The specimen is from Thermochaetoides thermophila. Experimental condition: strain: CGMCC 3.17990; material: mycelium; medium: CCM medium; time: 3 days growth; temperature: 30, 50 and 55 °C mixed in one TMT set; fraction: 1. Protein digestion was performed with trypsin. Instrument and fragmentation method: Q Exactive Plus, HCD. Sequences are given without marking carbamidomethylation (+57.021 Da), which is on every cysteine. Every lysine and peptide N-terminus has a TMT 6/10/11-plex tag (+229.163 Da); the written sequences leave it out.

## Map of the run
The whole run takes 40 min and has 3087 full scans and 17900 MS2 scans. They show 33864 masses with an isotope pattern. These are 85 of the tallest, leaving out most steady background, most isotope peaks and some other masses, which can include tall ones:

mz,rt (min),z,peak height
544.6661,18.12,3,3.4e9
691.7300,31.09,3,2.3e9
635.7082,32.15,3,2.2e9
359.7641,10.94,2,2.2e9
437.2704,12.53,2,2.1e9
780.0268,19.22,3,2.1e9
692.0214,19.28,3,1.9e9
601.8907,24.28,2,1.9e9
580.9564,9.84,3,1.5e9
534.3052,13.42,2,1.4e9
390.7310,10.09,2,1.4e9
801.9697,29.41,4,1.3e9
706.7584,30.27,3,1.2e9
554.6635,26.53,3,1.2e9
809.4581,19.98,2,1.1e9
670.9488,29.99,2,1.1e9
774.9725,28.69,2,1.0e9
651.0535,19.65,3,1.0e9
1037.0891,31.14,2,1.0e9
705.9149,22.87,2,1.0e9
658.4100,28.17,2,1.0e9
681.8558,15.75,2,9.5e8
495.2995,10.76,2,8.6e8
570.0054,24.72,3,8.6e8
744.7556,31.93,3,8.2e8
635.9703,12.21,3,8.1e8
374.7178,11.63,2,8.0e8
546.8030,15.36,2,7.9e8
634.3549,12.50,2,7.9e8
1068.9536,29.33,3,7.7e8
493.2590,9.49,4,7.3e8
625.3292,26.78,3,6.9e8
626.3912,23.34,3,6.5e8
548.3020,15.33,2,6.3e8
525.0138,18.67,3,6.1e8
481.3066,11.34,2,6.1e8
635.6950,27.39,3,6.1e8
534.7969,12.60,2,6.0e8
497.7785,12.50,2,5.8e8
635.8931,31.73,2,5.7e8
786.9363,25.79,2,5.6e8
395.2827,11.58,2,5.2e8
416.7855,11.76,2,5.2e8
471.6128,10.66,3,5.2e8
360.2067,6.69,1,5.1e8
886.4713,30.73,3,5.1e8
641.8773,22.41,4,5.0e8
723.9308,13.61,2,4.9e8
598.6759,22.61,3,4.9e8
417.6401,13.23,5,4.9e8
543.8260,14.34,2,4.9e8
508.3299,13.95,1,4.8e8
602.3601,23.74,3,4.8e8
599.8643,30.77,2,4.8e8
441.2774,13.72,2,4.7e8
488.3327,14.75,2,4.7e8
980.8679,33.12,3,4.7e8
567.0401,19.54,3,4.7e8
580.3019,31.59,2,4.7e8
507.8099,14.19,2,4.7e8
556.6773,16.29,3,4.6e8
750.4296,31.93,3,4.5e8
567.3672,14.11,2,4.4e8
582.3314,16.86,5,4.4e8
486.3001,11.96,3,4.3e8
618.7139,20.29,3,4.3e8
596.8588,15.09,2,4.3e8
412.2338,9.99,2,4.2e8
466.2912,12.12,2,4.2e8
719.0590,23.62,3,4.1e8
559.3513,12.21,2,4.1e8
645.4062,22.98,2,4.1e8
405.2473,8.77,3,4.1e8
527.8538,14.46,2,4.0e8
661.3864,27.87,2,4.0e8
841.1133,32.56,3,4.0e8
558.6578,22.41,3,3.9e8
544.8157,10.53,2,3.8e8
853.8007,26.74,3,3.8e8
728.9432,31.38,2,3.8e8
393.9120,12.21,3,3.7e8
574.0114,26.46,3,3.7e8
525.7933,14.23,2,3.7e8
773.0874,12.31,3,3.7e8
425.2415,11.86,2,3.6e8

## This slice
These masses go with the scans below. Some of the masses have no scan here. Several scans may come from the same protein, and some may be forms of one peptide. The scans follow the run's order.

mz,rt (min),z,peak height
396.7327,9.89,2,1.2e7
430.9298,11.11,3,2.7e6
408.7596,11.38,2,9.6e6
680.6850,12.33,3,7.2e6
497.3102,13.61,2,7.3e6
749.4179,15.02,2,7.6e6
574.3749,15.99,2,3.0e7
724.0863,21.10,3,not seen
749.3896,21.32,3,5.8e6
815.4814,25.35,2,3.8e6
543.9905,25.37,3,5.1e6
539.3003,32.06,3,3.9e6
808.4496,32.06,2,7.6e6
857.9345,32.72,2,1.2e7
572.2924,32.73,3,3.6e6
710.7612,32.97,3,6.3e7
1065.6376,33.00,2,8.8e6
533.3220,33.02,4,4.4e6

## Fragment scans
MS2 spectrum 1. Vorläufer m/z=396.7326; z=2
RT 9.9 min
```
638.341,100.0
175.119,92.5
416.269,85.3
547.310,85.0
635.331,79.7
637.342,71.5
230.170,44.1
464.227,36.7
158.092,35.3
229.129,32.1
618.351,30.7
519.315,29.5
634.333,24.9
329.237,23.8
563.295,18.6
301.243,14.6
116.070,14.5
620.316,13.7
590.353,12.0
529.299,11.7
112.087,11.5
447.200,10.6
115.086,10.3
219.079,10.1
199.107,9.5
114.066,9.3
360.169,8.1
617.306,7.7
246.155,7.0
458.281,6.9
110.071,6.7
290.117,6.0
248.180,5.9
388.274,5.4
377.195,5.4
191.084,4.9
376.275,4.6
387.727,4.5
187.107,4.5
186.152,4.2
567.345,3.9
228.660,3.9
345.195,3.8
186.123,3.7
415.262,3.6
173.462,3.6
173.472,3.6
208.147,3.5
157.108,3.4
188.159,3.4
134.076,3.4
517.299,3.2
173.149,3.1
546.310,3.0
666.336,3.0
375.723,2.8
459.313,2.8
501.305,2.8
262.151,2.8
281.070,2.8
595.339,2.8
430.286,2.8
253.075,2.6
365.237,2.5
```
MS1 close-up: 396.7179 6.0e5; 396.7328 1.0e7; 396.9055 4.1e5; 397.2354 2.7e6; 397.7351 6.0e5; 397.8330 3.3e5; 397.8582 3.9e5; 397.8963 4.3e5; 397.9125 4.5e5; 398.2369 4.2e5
Assignments: none made
Plausible peptides: none found

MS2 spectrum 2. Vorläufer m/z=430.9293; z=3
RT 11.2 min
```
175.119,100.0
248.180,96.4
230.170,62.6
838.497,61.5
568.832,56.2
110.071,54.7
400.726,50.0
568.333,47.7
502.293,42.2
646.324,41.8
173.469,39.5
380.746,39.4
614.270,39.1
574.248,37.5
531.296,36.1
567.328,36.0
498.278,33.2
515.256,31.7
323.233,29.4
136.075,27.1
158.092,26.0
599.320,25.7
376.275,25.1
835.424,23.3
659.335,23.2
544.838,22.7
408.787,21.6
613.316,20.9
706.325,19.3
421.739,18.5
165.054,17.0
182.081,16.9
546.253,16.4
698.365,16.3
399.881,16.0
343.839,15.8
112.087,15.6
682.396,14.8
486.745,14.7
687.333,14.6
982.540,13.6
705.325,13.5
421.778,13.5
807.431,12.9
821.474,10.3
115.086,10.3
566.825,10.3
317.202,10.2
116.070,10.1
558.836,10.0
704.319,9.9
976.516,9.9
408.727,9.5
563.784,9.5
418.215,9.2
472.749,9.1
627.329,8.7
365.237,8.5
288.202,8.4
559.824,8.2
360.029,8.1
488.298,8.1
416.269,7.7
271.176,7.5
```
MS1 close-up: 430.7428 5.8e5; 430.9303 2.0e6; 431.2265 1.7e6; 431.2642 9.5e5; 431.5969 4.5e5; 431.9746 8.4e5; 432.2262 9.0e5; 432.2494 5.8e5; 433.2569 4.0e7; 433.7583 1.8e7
Assignments: 112.087 R-NH3 immonium, 158.092 y1-NH3, 175.119 y1, 230.170 cleaved tag, 271.176 y2-NH3, 288.202 y2, 317.202 b1, 323.233 y3²⁺, 380.746 y4²⁺, 416.269 b2, 502.293 b5²⁺, 531.296 b3, 558.836 b6²⁺, 646.324 b4
Plausible peptides: {"SVDDKIR": "99%"}

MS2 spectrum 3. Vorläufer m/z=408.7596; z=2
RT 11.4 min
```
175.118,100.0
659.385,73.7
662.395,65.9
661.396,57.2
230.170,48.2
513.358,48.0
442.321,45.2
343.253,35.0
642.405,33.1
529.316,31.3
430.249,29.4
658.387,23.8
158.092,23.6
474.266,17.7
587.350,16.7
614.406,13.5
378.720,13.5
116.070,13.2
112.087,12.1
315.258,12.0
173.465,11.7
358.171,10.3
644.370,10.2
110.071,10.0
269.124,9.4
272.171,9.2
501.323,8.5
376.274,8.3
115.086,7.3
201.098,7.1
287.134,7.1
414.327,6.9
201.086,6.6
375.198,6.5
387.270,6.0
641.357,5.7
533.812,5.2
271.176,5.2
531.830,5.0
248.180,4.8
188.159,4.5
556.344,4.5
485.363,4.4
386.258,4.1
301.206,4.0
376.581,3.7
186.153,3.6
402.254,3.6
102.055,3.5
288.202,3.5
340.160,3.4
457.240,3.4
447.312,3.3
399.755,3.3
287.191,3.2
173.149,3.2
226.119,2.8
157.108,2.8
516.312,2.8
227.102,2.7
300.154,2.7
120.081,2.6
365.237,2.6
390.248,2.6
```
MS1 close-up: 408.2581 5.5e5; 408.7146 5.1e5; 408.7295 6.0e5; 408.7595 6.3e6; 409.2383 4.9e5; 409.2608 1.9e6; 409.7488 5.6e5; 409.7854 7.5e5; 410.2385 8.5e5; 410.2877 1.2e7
Assignments: none made
Plausible peptides: not identified

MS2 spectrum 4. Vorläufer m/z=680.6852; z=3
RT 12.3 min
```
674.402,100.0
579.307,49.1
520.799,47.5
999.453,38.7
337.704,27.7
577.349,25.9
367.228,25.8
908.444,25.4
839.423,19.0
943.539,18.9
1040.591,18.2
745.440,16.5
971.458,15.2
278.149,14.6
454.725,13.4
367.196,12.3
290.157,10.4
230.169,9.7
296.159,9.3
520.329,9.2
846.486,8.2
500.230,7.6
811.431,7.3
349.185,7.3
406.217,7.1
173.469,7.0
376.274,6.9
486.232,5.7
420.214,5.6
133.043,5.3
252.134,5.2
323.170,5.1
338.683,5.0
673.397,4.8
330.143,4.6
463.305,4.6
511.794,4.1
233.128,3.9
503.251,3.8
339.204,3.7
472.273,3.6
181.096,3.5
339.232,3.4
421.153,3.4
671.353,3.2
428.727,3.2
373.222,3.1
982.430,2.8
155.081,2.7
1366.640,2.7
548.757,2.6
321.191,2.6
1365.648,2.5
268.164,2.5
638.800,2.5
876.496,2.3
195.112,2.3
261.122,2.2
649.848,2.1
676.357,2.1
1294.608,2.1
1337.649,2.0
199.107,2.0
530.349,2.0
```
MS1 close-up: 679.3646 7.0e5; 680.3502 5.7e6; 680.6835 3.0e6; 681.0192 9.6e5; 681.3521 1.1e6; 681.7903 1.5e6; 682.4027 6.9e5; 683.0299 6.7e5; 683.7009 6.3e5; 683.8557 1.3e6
Assignments: 133.043 C(cam) immonium, 155.081 int PG, 181.096 int PT-H2O, 195.112 int PP, 199.107 int PT, 230.169 cleaved tag, 233.128 int PY-CO, 261.122 int PY, 278.149 int PPT-H2O, 290.157 b3²⁺, 296.159 int PPT, 337.704 y5²⁺, 338.683 b4²⁺, 339.232 a1, 367.196 int PPTA, 367.228 b1, 373.222 y6²⁺, 376.274 y1, 420.214 b5²⁺, 421.153 int PYC, 463.305 y2, 472.273 y8²⁺, 500.230 b6²⁺, 511.794 y9-H2O²⁺, 520.329 y3, 520.799 y9²⁺, 548.757 b7²⁺, 577.349 y4, 579.307 b3, 638.800 b9-H2O²⁺, 674.402 y5, 676.357 b4, 745.440 y6, 811.431 a5, 839.423 b5, 846.486 y7, 943.539 y8, 971.458 a6, 999.453 b6, 1040.591 y9, 1294.608 b9, 1337.649 a10, 1365.648 b10, 1366.640 b10 iso1
Plausible peptides: {"HPDPYCPPTAPGGSK isolated at M+1": "99%"}

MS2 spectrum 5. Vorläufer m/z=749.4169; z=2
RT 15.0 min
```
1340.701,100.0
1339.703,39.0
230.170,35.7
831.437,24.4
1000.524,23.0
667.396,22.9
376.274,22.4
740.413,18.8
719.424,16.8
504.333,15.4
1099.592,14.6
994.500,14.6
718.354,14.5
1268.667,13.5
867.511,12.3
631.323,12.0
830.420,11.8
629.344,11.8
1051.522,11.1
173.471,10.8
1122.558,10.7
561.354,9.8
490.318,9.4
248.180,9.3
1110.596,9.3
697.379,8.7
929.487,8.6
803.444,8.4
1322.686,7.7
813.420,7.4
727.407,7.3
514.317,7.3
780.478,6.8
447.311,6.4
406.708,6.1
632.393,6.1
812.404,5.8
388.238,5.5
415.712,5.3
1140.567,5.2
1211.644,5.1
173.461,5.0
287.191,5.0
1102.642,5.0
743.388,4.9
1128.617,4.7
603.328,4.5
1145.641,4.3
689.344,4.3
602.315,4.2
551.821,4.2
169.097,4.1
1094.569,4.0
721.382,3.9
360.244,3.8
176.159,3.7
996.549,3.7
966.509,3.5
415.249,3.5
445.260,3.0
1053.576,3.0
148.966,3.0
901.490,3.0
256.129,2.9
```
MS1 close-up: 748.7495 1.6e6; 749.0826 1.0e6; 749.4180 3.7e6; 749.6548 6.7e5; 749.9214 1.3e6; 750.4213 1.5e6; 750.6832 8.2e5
Assignments: 230.170 cleaved tag, 287.191 b1, 360.244 a2, 376.274 y1, 388.238 b2, 445.260 b3, 447.311 y2, 504.333 y3, 603.328 a5, 631.323 b5, 667.396 y4, 718.354 b6, 740.413 precursor-H2O²⁺, 780.478 y5, 803.444 a7, 813.420 b7-H2O, 831.437 b7, 867.511 y6, 966.509 a8, 994.500 b8, 996.549 y7, 1051.522 b9, 1053.576 y8, 1094.569 a10, 1110.596 y9, 1122.558 b10, 1211.644 y10
Plausible peptides: {"GTGGESIYGAK": "99%"}

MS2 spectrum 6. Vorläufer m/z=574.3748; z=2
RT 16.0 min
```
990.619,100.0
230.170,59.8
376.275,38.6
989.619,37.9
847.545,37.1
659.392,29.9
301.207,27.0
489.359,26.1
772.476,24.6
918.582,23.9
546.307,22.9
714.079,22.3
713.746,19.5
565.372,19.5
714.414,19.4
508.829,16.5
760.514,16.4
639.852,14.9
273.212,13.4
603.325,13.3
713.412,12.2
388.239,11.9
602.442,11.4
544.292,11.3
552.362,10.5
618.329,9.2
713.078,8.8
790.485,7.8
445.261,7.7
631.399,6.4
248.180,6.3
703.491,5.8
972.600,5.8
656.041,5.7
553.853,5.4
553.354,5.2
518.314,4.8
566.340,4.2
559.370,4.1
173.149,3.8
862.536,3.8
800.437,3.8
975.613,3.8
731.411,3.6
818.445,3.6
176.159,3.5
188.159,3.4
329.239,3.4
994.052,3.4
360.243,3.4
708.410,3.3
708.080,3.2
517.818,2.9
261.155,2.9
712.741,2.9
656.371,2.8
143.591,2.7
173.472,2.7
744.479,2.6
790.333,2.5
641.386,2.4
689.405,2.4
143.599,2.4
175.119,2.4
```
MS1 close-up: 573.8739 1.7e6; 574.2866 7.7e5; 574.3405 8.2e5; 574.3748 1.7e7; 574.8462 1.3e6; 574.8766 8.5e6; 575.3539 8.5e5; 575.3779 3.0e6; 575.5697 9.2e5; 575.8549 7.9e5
Assignments: 230.170 cleaved tag, 273.212 a1, 301.207 b1, 360.243 a2, 376.275 y1, 388.239 b2, 445.261 b3, 489.359 y2, 518.314 a4, 546.307 b4, 565.372 precursor-H2O²⁺, 602.442 y3, 631.399 a5, 641.386 b5-H2O, 659.392 b5, 703.491 y4, 744.479 a6, 760.514 y5, 772.476 b6, 847.545 y6
Plausible peptides: {"ASGTILK": "99%"}

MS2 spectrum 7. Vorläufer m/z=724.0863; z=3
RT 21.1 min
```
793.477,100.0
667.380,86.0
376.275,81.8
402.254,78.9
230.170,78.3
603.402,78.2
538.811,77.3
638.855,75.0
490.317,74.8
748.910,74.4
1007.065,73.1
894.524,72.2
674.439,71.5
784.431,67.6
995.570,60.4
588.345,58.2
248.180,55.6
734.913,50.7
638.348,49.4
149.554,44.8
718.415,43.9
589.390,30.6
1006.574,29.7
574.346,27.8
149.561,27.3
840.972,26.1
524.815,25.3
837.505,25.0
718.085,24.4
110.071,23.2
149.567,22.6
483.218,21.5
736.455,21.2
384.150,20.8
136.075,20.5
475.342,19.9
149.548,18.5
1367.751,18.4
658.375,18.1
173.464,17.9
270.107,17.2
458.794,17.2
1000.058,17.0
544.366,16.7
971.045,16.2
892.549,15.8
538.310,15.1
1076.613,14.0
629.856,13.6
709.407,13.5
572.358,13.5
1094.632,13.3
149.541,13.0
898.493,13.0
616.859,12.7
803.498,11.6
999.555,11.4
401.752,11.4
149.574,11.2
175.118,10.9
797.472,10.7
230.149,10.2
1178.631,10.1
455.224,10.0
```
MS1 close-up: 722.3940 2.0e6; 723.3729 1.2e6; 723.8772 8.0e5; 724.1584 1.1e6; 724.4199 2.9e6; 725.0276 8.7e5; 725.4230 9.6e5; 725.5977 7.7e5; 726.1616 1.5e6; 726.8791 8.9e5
Assignments: 136.075 Y immonium, 230.170 cleaved tag, 376.275 y1, 402.254 b3²⁺, 458.794 b4²⁺, 490.317 y2, 538.811 b5²⁺, 588.345 b6²⁺, 603.402 y3, 658.375 b8-H2O²⁺, 667.380 b8²⁺, 674.439 y4, 718.085 precursor-H2O³⁺, 718.415 precursor-NH3³⁺, 748.910 b9²⁺, 784.431 b10²⁺, 803.498 b3, 837.505 y5, 840.972 b11²⁺, 894.524 y6, 995.570 y7, 1076.613 b5, 1094.632 y8, 1367.751 y10
Plausible peptides: {"TKDLCVTGYALNK": "99%"}

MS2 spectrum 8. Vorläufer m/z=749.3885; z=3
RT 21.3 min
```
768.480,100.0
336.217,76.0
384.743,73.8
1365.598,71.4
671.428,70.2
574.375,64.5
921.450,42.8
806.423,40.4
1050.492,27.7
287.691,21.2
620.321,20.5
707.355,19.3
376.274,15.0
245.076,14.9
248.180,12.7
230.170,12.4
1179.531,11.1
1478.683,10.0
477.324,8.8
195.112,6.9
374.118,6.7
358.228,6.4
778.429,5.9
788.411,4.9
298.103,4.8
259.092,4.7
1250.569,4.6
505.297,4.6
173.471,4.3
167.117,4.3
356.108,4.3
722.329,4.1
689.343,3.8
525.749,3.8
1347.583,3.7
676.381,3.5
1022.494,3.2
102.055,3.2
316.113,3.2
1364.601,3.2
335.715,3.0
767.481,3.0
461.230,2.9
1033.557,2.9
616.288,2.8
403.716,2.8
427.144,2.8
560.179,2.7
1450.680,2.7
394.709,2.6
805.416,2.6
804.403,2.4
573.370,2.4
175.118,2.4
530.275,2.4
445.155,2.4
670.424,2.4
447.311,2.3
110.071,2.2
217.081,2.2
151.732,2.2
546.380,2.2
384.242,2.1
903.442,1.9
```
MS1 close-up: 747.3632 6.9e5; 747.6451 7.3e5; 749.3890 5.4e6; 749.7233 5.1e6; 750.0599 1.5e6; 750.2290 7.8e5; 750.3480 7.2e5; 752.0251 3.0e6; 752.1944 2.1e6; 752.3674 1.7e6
Assignments: 102.055 E immonium, 167.117 int PP-CO, 195.112 int PP, 217.081 int DE-CO, 230.170 cleaved tag, 245.076 int DE, 259.092 int EE, 287.691 y3²⁺, 298.103 int EAD-H2O, 316.113 int EAD, 336.217 y4²⁺, 356.108 int DEE-H2O, 358.228 b1, 374.118 int DEE, 376.274 y1, 384.743 y5²⁺, 445.155 int DEEA, 477.324 y2, 505.297 b2, 574.375 y3, 620.321 b3, 671.428 y4, 689.343 b4-H2O, 707.355 b4, 768.480 y5, 778.429 a5, 788.411 b5-H2O, 805.416 y13-NH3²⁺, 806.423 b5, 903.442 b6-H2O, 921.450 b6, 1022.494 a7, 1050.492 b7, 1179.531 b8, 1250.569 b9, 1347.583 b10-H2O, 1365.598 b10, 1450.680 a11, 1478.683 b11
Plausible peptides: {"QFDSVDEEADIPPPTK": "99%"}

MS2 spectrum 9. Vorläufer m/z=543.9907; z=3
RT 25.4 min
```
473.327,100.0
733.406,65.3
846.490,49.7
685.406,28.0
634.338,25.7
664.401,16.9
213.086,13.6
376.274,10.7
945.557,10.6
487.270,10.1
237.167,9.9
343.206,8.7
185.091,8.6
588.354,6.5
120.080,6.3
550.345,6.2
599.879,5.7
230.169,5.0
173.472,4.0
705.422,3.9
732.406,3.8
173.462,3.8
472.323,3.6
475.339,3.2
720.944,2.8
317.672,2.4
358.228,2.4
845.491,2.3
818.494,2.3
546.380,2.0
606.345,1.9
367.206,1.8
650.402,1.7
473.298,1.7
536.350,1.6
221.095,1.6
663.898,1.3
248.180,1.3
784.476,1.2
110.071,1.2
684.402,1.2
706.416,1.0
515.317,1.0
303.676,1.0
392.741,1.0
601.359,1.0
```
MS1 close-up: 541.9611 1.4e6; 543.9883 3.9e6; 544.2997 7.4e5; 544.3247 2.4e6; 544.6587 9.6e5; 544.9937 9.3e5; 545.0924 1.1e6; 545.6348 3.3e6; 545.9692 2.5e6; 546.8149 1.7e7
Assignments: 120.080 F immonium, 185.091 int PD-CO, 213.086 int PD, 230.169 cleaved tag, 237.167 y2²⁺, 343.206 y4²⁺, 358.228 b1, 376.274 y1, 392.741 y5²⁺, 473.327 y2, 487.270 b2, 588.354 y3, 606.345 a3, 634.338 b3, 685.406 y4, 733.406 b4, 784.476 y5, 818.494 a5, 846.490 b5, 945.557 b6
Plausible peptides: {"QEFVIVPDPK": "99%"}

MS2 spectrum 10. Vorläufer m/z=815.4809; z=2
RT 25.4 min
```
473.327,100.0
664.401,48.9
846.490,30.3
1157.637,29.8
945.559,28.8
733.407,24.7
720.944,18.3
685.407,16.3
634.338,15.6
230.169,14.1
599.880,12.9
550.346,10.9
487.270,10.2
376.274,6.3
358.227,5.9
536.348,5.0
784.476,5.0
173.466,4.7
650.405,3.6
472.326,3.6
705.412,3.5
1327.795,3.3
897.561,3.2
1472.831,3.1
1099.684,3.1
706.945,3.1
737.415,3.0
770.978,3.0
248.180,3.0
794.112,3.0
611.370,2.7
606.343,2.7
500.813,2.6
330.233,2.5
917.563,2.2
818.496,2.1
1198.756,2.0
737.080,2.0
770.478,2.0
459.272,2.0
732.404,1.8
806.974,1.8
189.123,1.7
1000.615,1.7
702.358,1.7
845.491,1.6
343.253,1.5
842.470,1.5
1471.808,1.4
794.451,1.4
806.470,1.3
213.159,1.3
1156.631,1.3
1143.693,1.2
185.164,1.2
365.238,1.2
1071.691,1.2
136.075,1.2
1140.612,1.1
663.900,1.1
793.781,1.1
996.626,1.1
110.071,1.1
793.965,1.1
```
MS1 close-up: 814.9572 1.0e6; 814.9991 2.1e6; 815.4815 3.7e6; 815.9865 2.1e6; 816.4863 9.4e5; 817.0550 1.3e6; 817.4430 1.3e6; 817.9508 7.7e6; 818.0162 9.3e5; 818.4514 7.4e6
The same neutral mass as scan 9, at another charge and at about the same time. Recurring here: scan 9's b3, b4, b5, b6, y1, y2, y4 and y5.
Assignments: 185.164 int VI-CO, 213.159 int VI, 230.169 cleaved tag, 330.233 a1, 358.227 b1, 376.274 y1, 459.272 a2, 473.327 y2, 487.270 b2, 606.343 a3, 634.338 b3, 685.407 y4, 705.412 a4, 733.407 b4, 784.476 y5, 806.470 precursor-H2O²⁺, 806.974 precursor-NH3²⁺, 818.496 a5, 846.490 b5, 897.561 y6, 917.563 a6, 945.559 b6, 996.626 y7, 1140.612 b8-NH3, 1143.693 y8, 1157.637 b8
Plausible peptides: {"QEFVIVPDPK": "99%"}

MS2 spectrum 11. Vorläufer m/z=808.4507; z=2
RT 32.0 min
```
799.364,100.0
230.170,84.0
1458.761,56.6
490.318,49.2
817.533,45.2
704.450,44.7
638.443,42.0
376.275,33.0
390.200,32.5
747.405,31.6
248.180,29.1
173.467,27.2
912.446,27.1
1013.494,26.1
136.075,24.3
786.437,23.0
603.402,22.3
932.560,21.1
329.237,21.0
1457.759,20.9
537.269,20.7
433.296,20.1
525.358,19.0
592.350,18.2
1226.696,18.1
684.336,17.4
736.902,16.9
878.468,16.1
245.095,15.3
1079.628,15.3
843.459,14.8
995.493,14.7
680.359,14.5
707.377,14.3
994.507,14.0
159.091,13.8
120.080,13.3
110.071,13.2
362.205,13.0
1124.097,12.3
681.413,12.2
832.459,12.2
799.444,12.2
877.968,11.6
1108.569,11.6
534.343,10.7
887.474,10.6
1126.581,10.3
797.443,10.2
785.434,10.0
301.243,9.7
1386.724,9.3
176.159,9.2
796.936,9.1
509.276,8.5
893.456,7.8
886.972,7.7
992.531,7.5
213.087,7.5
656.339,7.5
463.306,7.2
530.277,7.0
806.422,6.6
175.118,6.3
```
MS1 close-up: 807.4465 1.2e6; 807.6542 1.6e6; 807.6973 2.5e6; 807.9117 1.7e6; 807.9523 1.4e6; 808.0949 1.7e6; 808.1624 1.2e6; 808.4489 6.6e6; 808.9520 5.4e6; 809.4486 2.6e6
Assignments: 120.080 F immonium, 230.170 cleaved tag, 362.205 a1, 376.275 y1, 390.200 b1, 433.296 y2, 490.318 y3, 509.276 a2, 537.269 b2, 603.402 y4, 656.339 a3, 684.336 b3, 704.450 y5, 799.364 b4, 799.444 precursor-H2O²⁺, 817.533 y6, 912.446 b5, 932.560 y7, 995.493 b6-H2O, 1013.494 b6, 1079.628 y8, 1108.569 b7-H2O, 1126.581 b7, 1226.696 y9
Plausible peptides: {"CFFDITIGGK": "99%"}

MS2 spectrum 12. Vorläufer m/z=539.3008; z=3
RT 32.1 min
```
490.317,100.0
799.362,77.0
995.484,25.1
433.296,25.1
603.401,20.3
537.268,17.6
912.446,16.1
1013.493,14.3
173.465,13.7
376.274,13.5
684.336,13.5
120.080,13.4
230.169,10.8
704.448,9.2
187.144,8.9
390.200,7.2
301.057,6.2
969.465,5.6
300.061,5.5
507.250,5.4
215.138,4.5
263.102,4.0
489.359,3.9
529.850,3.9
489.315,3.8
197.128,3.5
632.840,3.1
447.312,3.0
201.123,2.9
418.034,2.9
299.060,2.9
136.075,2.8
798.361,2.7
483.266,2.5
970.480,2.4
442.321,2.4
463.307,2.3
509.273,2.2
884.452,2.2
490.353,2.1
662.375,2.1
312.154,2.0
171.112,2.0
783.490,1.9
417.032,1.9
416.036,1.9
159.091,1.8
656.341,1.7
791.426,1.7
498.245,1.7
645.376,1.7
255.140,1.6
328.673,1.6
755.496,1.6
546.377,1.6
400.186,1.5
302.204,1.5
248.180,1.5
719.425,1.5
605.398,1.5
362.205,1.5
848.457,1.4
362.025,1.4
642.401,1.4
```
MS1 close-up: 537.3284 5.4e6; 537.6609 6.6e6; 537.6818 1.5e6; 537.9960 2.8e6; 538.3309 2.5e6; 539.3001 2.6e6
The same neutral mass as scan 11, at another charge and at about the same time. Shared peaks include scan 11's b4, b5, b6, y1, y2, y3, y4 and y5.
Assignments: 120.080 F immonium, 171.112 int IG, 187.144 int IT-CO, 197.128 int IT-H2O, 215.138 int IT, 230.169 cleaved tag, 263.102 int FD, 302.204 y4²⁺, 362.205 a1, 376.274 y1, 390.200 b1, 433.296 y2, 490.317 y3, 509.273 a2, 537.268 b2, 603.401 y4, 656.341 a3, 684.336 b3, 704.448 y5, 799.362 b4, 884.452 a5, 912.446 b5, 995.484 b6-H2O, 1013.493 b6
Plausible peptides: {"CFFDITIGGK": "99%"}

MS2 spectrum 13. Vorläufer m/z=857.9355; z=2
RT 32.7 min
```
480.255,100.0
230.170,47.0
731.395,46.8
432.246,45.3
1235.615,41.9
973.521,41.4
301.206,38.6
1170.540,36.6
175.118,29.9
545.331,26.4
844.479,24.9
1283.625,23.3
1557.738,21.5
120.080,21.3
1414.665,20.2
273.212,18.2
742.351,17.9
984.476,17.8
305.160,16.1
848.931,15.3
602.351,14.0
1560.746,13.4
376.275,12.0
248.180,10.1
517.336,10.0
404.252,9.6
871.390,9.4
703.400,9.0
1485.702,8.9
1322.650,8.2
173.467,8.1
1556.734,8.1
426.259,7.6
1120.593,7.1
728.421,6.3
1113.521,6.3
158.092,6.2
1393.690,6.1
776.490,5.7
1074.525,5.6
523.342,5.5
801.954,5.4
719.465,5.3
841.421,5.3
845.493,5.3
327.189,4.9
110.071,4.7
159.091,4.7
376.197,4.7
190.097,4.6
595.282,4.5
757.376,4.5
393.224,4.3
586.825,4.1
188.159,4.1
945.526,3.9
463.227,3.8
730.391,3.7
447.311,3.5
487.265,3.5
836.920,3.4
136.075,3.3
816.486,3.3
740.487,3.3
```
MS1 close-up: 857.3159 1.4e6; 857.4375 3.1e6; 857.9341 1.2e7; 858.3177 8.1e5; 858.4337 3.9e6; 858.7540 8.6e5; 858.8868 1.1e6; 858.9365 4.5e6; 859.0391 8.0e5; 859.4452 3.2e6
Assignments: 120.080 F immonium, 158.092 y1-NH3, 175.118 y1, 230.170 cleaved tag, 273.212 a1, 301.206 b1, 305.160 y2-NH3, 376.197 y3-NH3, 393.224 y3, 404.252 a2, 432.246 b2, 463.227 y4-NH3, 480.255 y4, 517.336 a3, 545.331 b3, 595.282 y5, 602.351 b4, 703.400 a5, 731.395 b5, 742.351 y6, 816.486 a6, 844.479 b6, 848.931 precursor-H2O²⁺, 871.390 y7, 945.526 a7, 973.521 b7, 984.476 y8, 1113.521 y9, 1120.593 b8, 1170.540 y10, 1235.615 b9, 1283.625 y11, 1322.650 b10, 1393.690 b11, 1414.665 y12
Plausible peptides: {"AMLGELEFDSAFR": "99%"}

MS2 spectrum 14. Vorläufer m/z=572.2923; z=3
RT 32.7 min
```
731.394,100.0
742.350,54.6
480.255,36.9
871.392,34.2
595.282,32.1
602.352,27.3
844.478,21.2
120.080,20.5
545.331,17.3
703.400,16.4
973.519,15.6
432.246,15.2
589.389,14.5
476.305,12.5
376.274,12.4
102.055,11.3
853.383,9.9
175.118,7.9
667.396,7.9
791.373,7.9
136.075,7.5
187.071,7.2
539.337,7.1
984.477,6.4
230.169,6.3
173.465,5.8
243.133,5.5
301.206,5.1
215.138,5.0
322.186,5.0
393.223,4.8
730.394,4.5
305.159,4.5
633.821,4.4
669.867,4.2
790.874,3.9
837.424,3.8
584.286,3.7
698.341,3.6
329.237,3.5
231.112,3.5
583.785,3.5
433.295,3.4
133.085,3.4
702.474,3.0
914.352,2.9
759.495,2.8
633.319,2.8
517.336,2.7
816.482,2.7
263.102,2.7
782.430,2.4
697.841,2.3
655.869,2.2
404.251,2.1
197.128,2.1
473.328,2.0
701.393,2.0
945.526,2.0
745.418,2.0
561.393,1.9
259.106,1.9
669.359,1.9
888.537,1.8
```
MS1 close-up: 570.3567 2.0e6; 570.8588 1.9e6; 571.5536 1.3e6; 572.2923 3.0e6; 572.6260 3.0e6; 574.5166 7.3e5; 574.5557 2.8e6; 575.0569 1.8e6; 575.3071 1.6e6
The same neutral mass as scan 13, at another charge and at about the same time. Recurring here: scan 13's b7, y1, y3, y4, y5, y6, y7 and y8.
Assignments: 102.055 E immonium, 120.080 F immonium, 175.118 y1, 187.071 int GE, 215.138 int EL-CO, 230.169 cleaved tag, 243.133 int EL, 263.102 int FD, 301.206 b1, 305.159 y2-NH3, 322.186 y2, 393.223 y3, 404.251 a2, 432.246 b2, 480.255 y4, 517.336 a3, 545.331 b3, 595.282 y5, 602.352 b4, 703.400 a5, 731.394 b5, 742.350 y6, 816.482 a6, 844.478 b6, 853.383 y7-H2O, 871.392 y7, 945.526 a7, 973.519 b7, 984.477 y8
Plausible peptides: {"AMLGELEFDSAFR": "99%"}

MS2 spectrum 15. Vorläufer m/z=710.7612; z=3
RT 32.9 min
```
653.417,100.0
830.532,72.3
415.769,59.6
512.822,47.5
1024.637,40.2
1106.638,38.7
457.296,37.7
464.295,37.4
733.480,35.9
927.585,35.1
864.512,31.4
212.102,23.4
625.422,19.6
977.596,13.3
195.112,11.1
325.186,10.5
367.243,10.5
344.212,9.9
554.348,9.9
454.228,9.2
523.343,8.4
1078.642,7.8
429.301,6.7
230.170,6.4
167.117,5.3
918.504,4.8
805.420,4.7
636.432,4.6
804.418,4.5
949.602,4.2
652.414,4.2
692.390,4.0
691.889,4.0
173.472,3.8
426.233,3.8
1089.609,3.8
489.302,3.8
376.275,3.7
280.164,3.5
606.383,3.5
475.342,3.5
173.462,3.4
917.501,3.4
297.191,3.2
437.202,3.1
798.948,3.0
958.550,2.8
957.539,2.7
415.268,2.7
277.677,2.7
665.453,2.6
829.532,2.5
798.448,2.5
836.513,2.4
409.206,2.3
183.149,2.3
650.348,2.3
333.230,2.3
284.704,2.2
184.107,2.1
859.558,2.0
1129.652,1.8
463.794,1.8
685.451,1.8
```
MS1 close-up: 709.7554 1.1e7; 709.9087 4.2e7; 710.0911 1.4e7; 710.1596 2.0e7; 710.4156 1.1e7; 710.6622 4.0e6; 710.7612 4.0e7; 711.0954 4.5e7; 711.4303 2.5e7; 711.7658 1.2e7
Assignments: 167.117 int PP-CO, 184.107 int PN-CO, 195.112 int PP, 212.102 int PN, 230.170 cleaved tag, 325.186 int PNL, 344.212 b1, 367.243 y4²⁺, 415.769 y5²⁺, 429.301 a2, 454.228 int PNLE, 457.296 b2, 464.295 y6²⁺, 512.822 y7²⁺, 523.343 y2, 554.348 b3, 625.422 a4, 636.432 y3, 650.348 int PVPNLE, 653.417 b4, 665.453 int PPLK, 733.480 y4, 830.532 y5, 836.513 a6, 859.558 int PPPPLK, 864.512 b6, 927.585 y6, 949.602 a7, 977.596 b7, 1024.637 y7, 1078.642 a8, 1089.609 b8-NH3, 1106.638 b8
Plausible peptides: {"NLPVPNLEPPPPLKF": "99%"}

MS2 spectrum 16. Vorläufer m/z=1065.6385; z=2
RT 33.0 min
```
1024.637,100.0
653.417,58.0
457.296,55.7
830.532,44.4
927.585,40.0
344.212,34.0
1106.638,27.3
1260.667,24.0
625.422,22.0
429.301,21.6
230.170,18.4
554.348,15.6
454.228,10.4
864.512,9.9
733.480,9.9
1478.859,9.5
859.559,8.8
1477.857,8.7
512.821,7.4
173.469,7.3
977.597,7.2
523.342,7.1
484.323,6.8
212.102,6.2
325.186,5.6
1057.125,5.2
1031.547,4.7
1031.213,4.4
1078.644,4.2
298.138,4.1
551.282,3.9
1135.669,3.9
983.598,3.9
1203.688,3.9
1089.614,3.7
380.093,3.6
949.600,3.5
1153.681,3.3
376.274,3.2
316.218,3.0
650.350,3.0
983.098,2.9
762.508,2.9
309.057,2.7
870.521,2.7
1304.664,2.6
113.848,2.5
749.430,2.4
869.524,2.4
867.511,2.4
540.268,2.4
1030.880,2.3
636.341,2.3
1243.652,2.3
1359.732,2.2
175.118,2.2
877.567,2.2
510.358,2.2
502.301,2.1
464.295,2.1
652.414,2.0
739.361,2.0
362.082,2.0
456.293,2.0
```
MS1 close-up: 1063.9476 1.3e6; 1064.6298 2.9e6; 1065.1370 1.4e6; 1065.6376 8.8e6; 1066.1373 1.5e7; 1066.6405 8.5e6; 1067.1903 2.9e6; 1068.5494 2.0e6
The same neutral mass as scan 15, in a different charge state and at about the same time. The peaks in common include that scan's b7, b8, y2, y4, y5, y6, y7 and y7²⁺.
Assignments: 212.102 int PN, 230.170 cleaved tag, 316.218 a1, 325.186 int PNL, 344.212 b1, 429.301 a2, 454.228 int PNLE, 457.296 b2, 502.301 int PPPPL, 512.821 y7²⁺, 523.342 y2, 551.282 int PNLEP, 554.348 b3, 625.422 a4, 650.350 int PVPNLE, 653.417 b4, 733.480 y4, 762.508 int PPPLK, 830.532 y5, 859.559 int PPPPLK, 864.512 b6, 927.585 y6, 949.600 a7, 977.597 b7, 983.098 b14²⁺, 983.598 b14²⁺ iso1, 1024.637 y7, 1057.125 precursor-NH3²⁺, 1078.644 a8, 1089.614 b8-NH3, 1106.638 b8, 1135.669 y8-H2O, 1153.681 y8, 1203.688 b9, 1477.857 y11, 1478.859 y11 iso1
Plausible peptides: {"NLPVPNLEPPPPLKF": "99%"}

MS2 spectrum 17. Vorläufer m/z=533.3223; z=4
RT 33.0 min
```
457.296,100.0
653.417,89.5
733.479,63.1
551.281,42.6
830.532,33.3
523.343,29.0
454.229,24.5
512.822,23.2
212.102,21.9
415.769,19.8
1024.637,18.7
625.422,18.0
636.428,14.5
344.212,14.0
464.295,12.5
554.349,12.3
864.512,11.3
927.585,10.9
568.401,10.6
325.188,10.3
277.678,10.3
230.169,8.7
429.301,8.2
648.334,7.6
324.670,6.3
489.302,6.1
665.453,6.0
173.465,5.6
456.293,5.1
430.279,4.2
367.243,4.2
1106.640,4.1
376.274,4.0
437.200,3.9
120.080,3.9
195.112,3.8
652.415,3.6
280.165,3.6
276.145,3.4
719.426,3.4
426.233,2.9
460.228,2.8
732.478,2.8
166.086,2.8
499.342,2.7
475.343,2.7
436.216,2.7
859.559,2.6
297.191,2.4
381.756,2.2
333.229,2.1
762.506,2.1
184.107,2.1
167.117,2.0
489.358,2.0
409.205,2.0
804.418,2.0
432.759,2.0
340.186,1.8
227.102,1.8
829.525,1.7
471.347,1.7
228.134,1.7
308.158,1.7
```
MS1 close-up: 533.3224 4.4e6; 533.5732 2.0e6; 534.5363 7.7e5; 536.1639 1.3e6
The same neutral mass as scan 15, in a different charge state and at about the same time. The peaks in common include scan 15's y4, y4²⁺, y5, y5²⁺, y6, y6²⁺, y7 and y7²⁺.
Assignments: 120.080 F immonium, 166.086 y1, 167.117 int PP-CO, 184.107 int PN-CO, 195.112 int PP, 212.102 int PN, 227.102 int EP, 228.134 int NL, 230.169 cleaved tag, 325.188 int PNL, 340.186 int LEP, 344.212 b1, 367.243 y4²⁺, 415.769 y5²⁺, 429.301 a2, 454.229 int PNLE, 457.296 b2, 464.295 y6²⁺, 471.347 int LK, 512.822 y7²⁺, 523.343 y2, 551.281 int PNLEP, 554.349 b3, 568.401 int PLK, 625.422 a4, 636.428 y3, 648.334 int PNLEPP, 653.417 b4, 665.453 int PPLK, 733.479 y4, 762.506 int PPPLK, 830.532 y5, 859.559 int PPPPLK, 864.512 b6, 927.585 y6, 1024.637 y7, 1106.640 b8
Plausible peptides: {"NLPVPNLEPPPPLKF": "99%"}

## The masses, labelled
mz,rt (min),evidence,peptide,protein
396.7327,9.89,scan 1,unassigned,-
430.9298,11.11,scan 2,SVDDKIR,Cation-transporting ATPase-like protein (G0S4Z4)
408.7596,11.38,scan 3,unassigned,-
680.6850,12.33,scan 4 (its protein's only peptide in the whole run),HPDPYCPPTAPGGSK isolated at M+1,NADH dehydrogenase [ubiquinone] 1 beta subcomplex subunit 9 (G0SAY0) (rests on one peptide)
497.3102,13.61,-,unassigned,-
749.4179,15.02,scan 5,GTGGESIYGAK,peptidylprolyl isomerase (G0S9J9)
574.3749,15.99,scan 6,ASGTILK,Roadblock/LAMTOR2 domain-containing protein (G0S183)
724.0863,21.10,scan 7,TKDLCVTGYALNK,Cation-transporting ATPase-like protein (G0S4Z4)
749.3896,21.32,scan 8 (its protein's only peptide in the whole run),QFDSVDEEADIPPPTK,Putative ribosome associated protein (G0RYD6) (rests on one peptide)
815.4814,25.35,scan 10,QEFVIVPDPK,Roadblock/LAMTOR2 domain-containing protein (G0S183)
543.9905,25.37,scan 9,QEFVIVPDPK,Roadblock/LAMTOR2 domain-containing protein (G0S183)
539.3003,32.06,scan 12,CFFDITIGGK,peptidylprolyl isomerase (G0S9J9)
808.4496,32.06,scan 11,CFFDITIGGK,peptidylprolyl isomerase (G0S9J9)
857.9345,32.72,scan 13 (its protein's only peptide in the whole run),AMLGELEFDSAFR,phosphoserine phosphatase (G0S137) (rests on one peptide)
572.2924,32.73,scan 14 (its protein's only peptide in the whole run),AMLGELEFDSAFR,phosphoserine phosphatase (G0S137) (rests on one peptide)
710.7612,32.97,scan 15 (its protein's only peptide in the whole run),NLPVPNLEPPPPLKF,NADH dehydrogenase [ubiquinone] 1 beta subcomplex subunit 9 (G0SAY0) (rests on one peptide)
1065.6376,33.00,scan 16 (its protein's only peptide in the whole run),NLPVPNLEPPPPLKF,NADH dehydrogenase [ubiquinone] 1 beta subcomplex subunit 9 (G0SAY0) (rests on one peptide)
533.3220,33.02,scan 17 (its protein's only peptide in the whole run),NLPVPNLEPPPPLKF,NADH dehydrogenase [ubiquinone] 1 beta subcomplex subunit 9 (G0SAY0) (rests on one peptide)

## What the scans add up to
- Scans 2 and 7: 2 peptides of Cation-transporting ATPase-like protein (CTHT_0032200, G0S4Z4, Chaetomium thermophilum). These scans cover residues 781-787 and 803-815 of its 1328 residues.
- Scans 4, 15, 16 and 17: 2 peptides of NADH dehydrogenase [ubiquinone] 1 beta subcomplex subunit 9 (CTHT_0048190, G0SAY0, Chaetomium thermophilum). These scans cover residues 67-81 and 85-99 of its 99 residues.
- Scans 5, 11 and 12: 2 peptides of peptidylprolyl isomerase (CTHT_0046150, G0S9J9, Chaetomium thermophilum). These scans cover residues 20-29 and 93-103 of its 382 residues.
- Scans 6, 9 and 10: 2 peptides of Roadblock/LAMTOR2 domain-containing protein (CTHT_0012680, G0S183, Chaetomium thermophilum). These scans cover residues 38-44 and 126-135 of its 147 residues.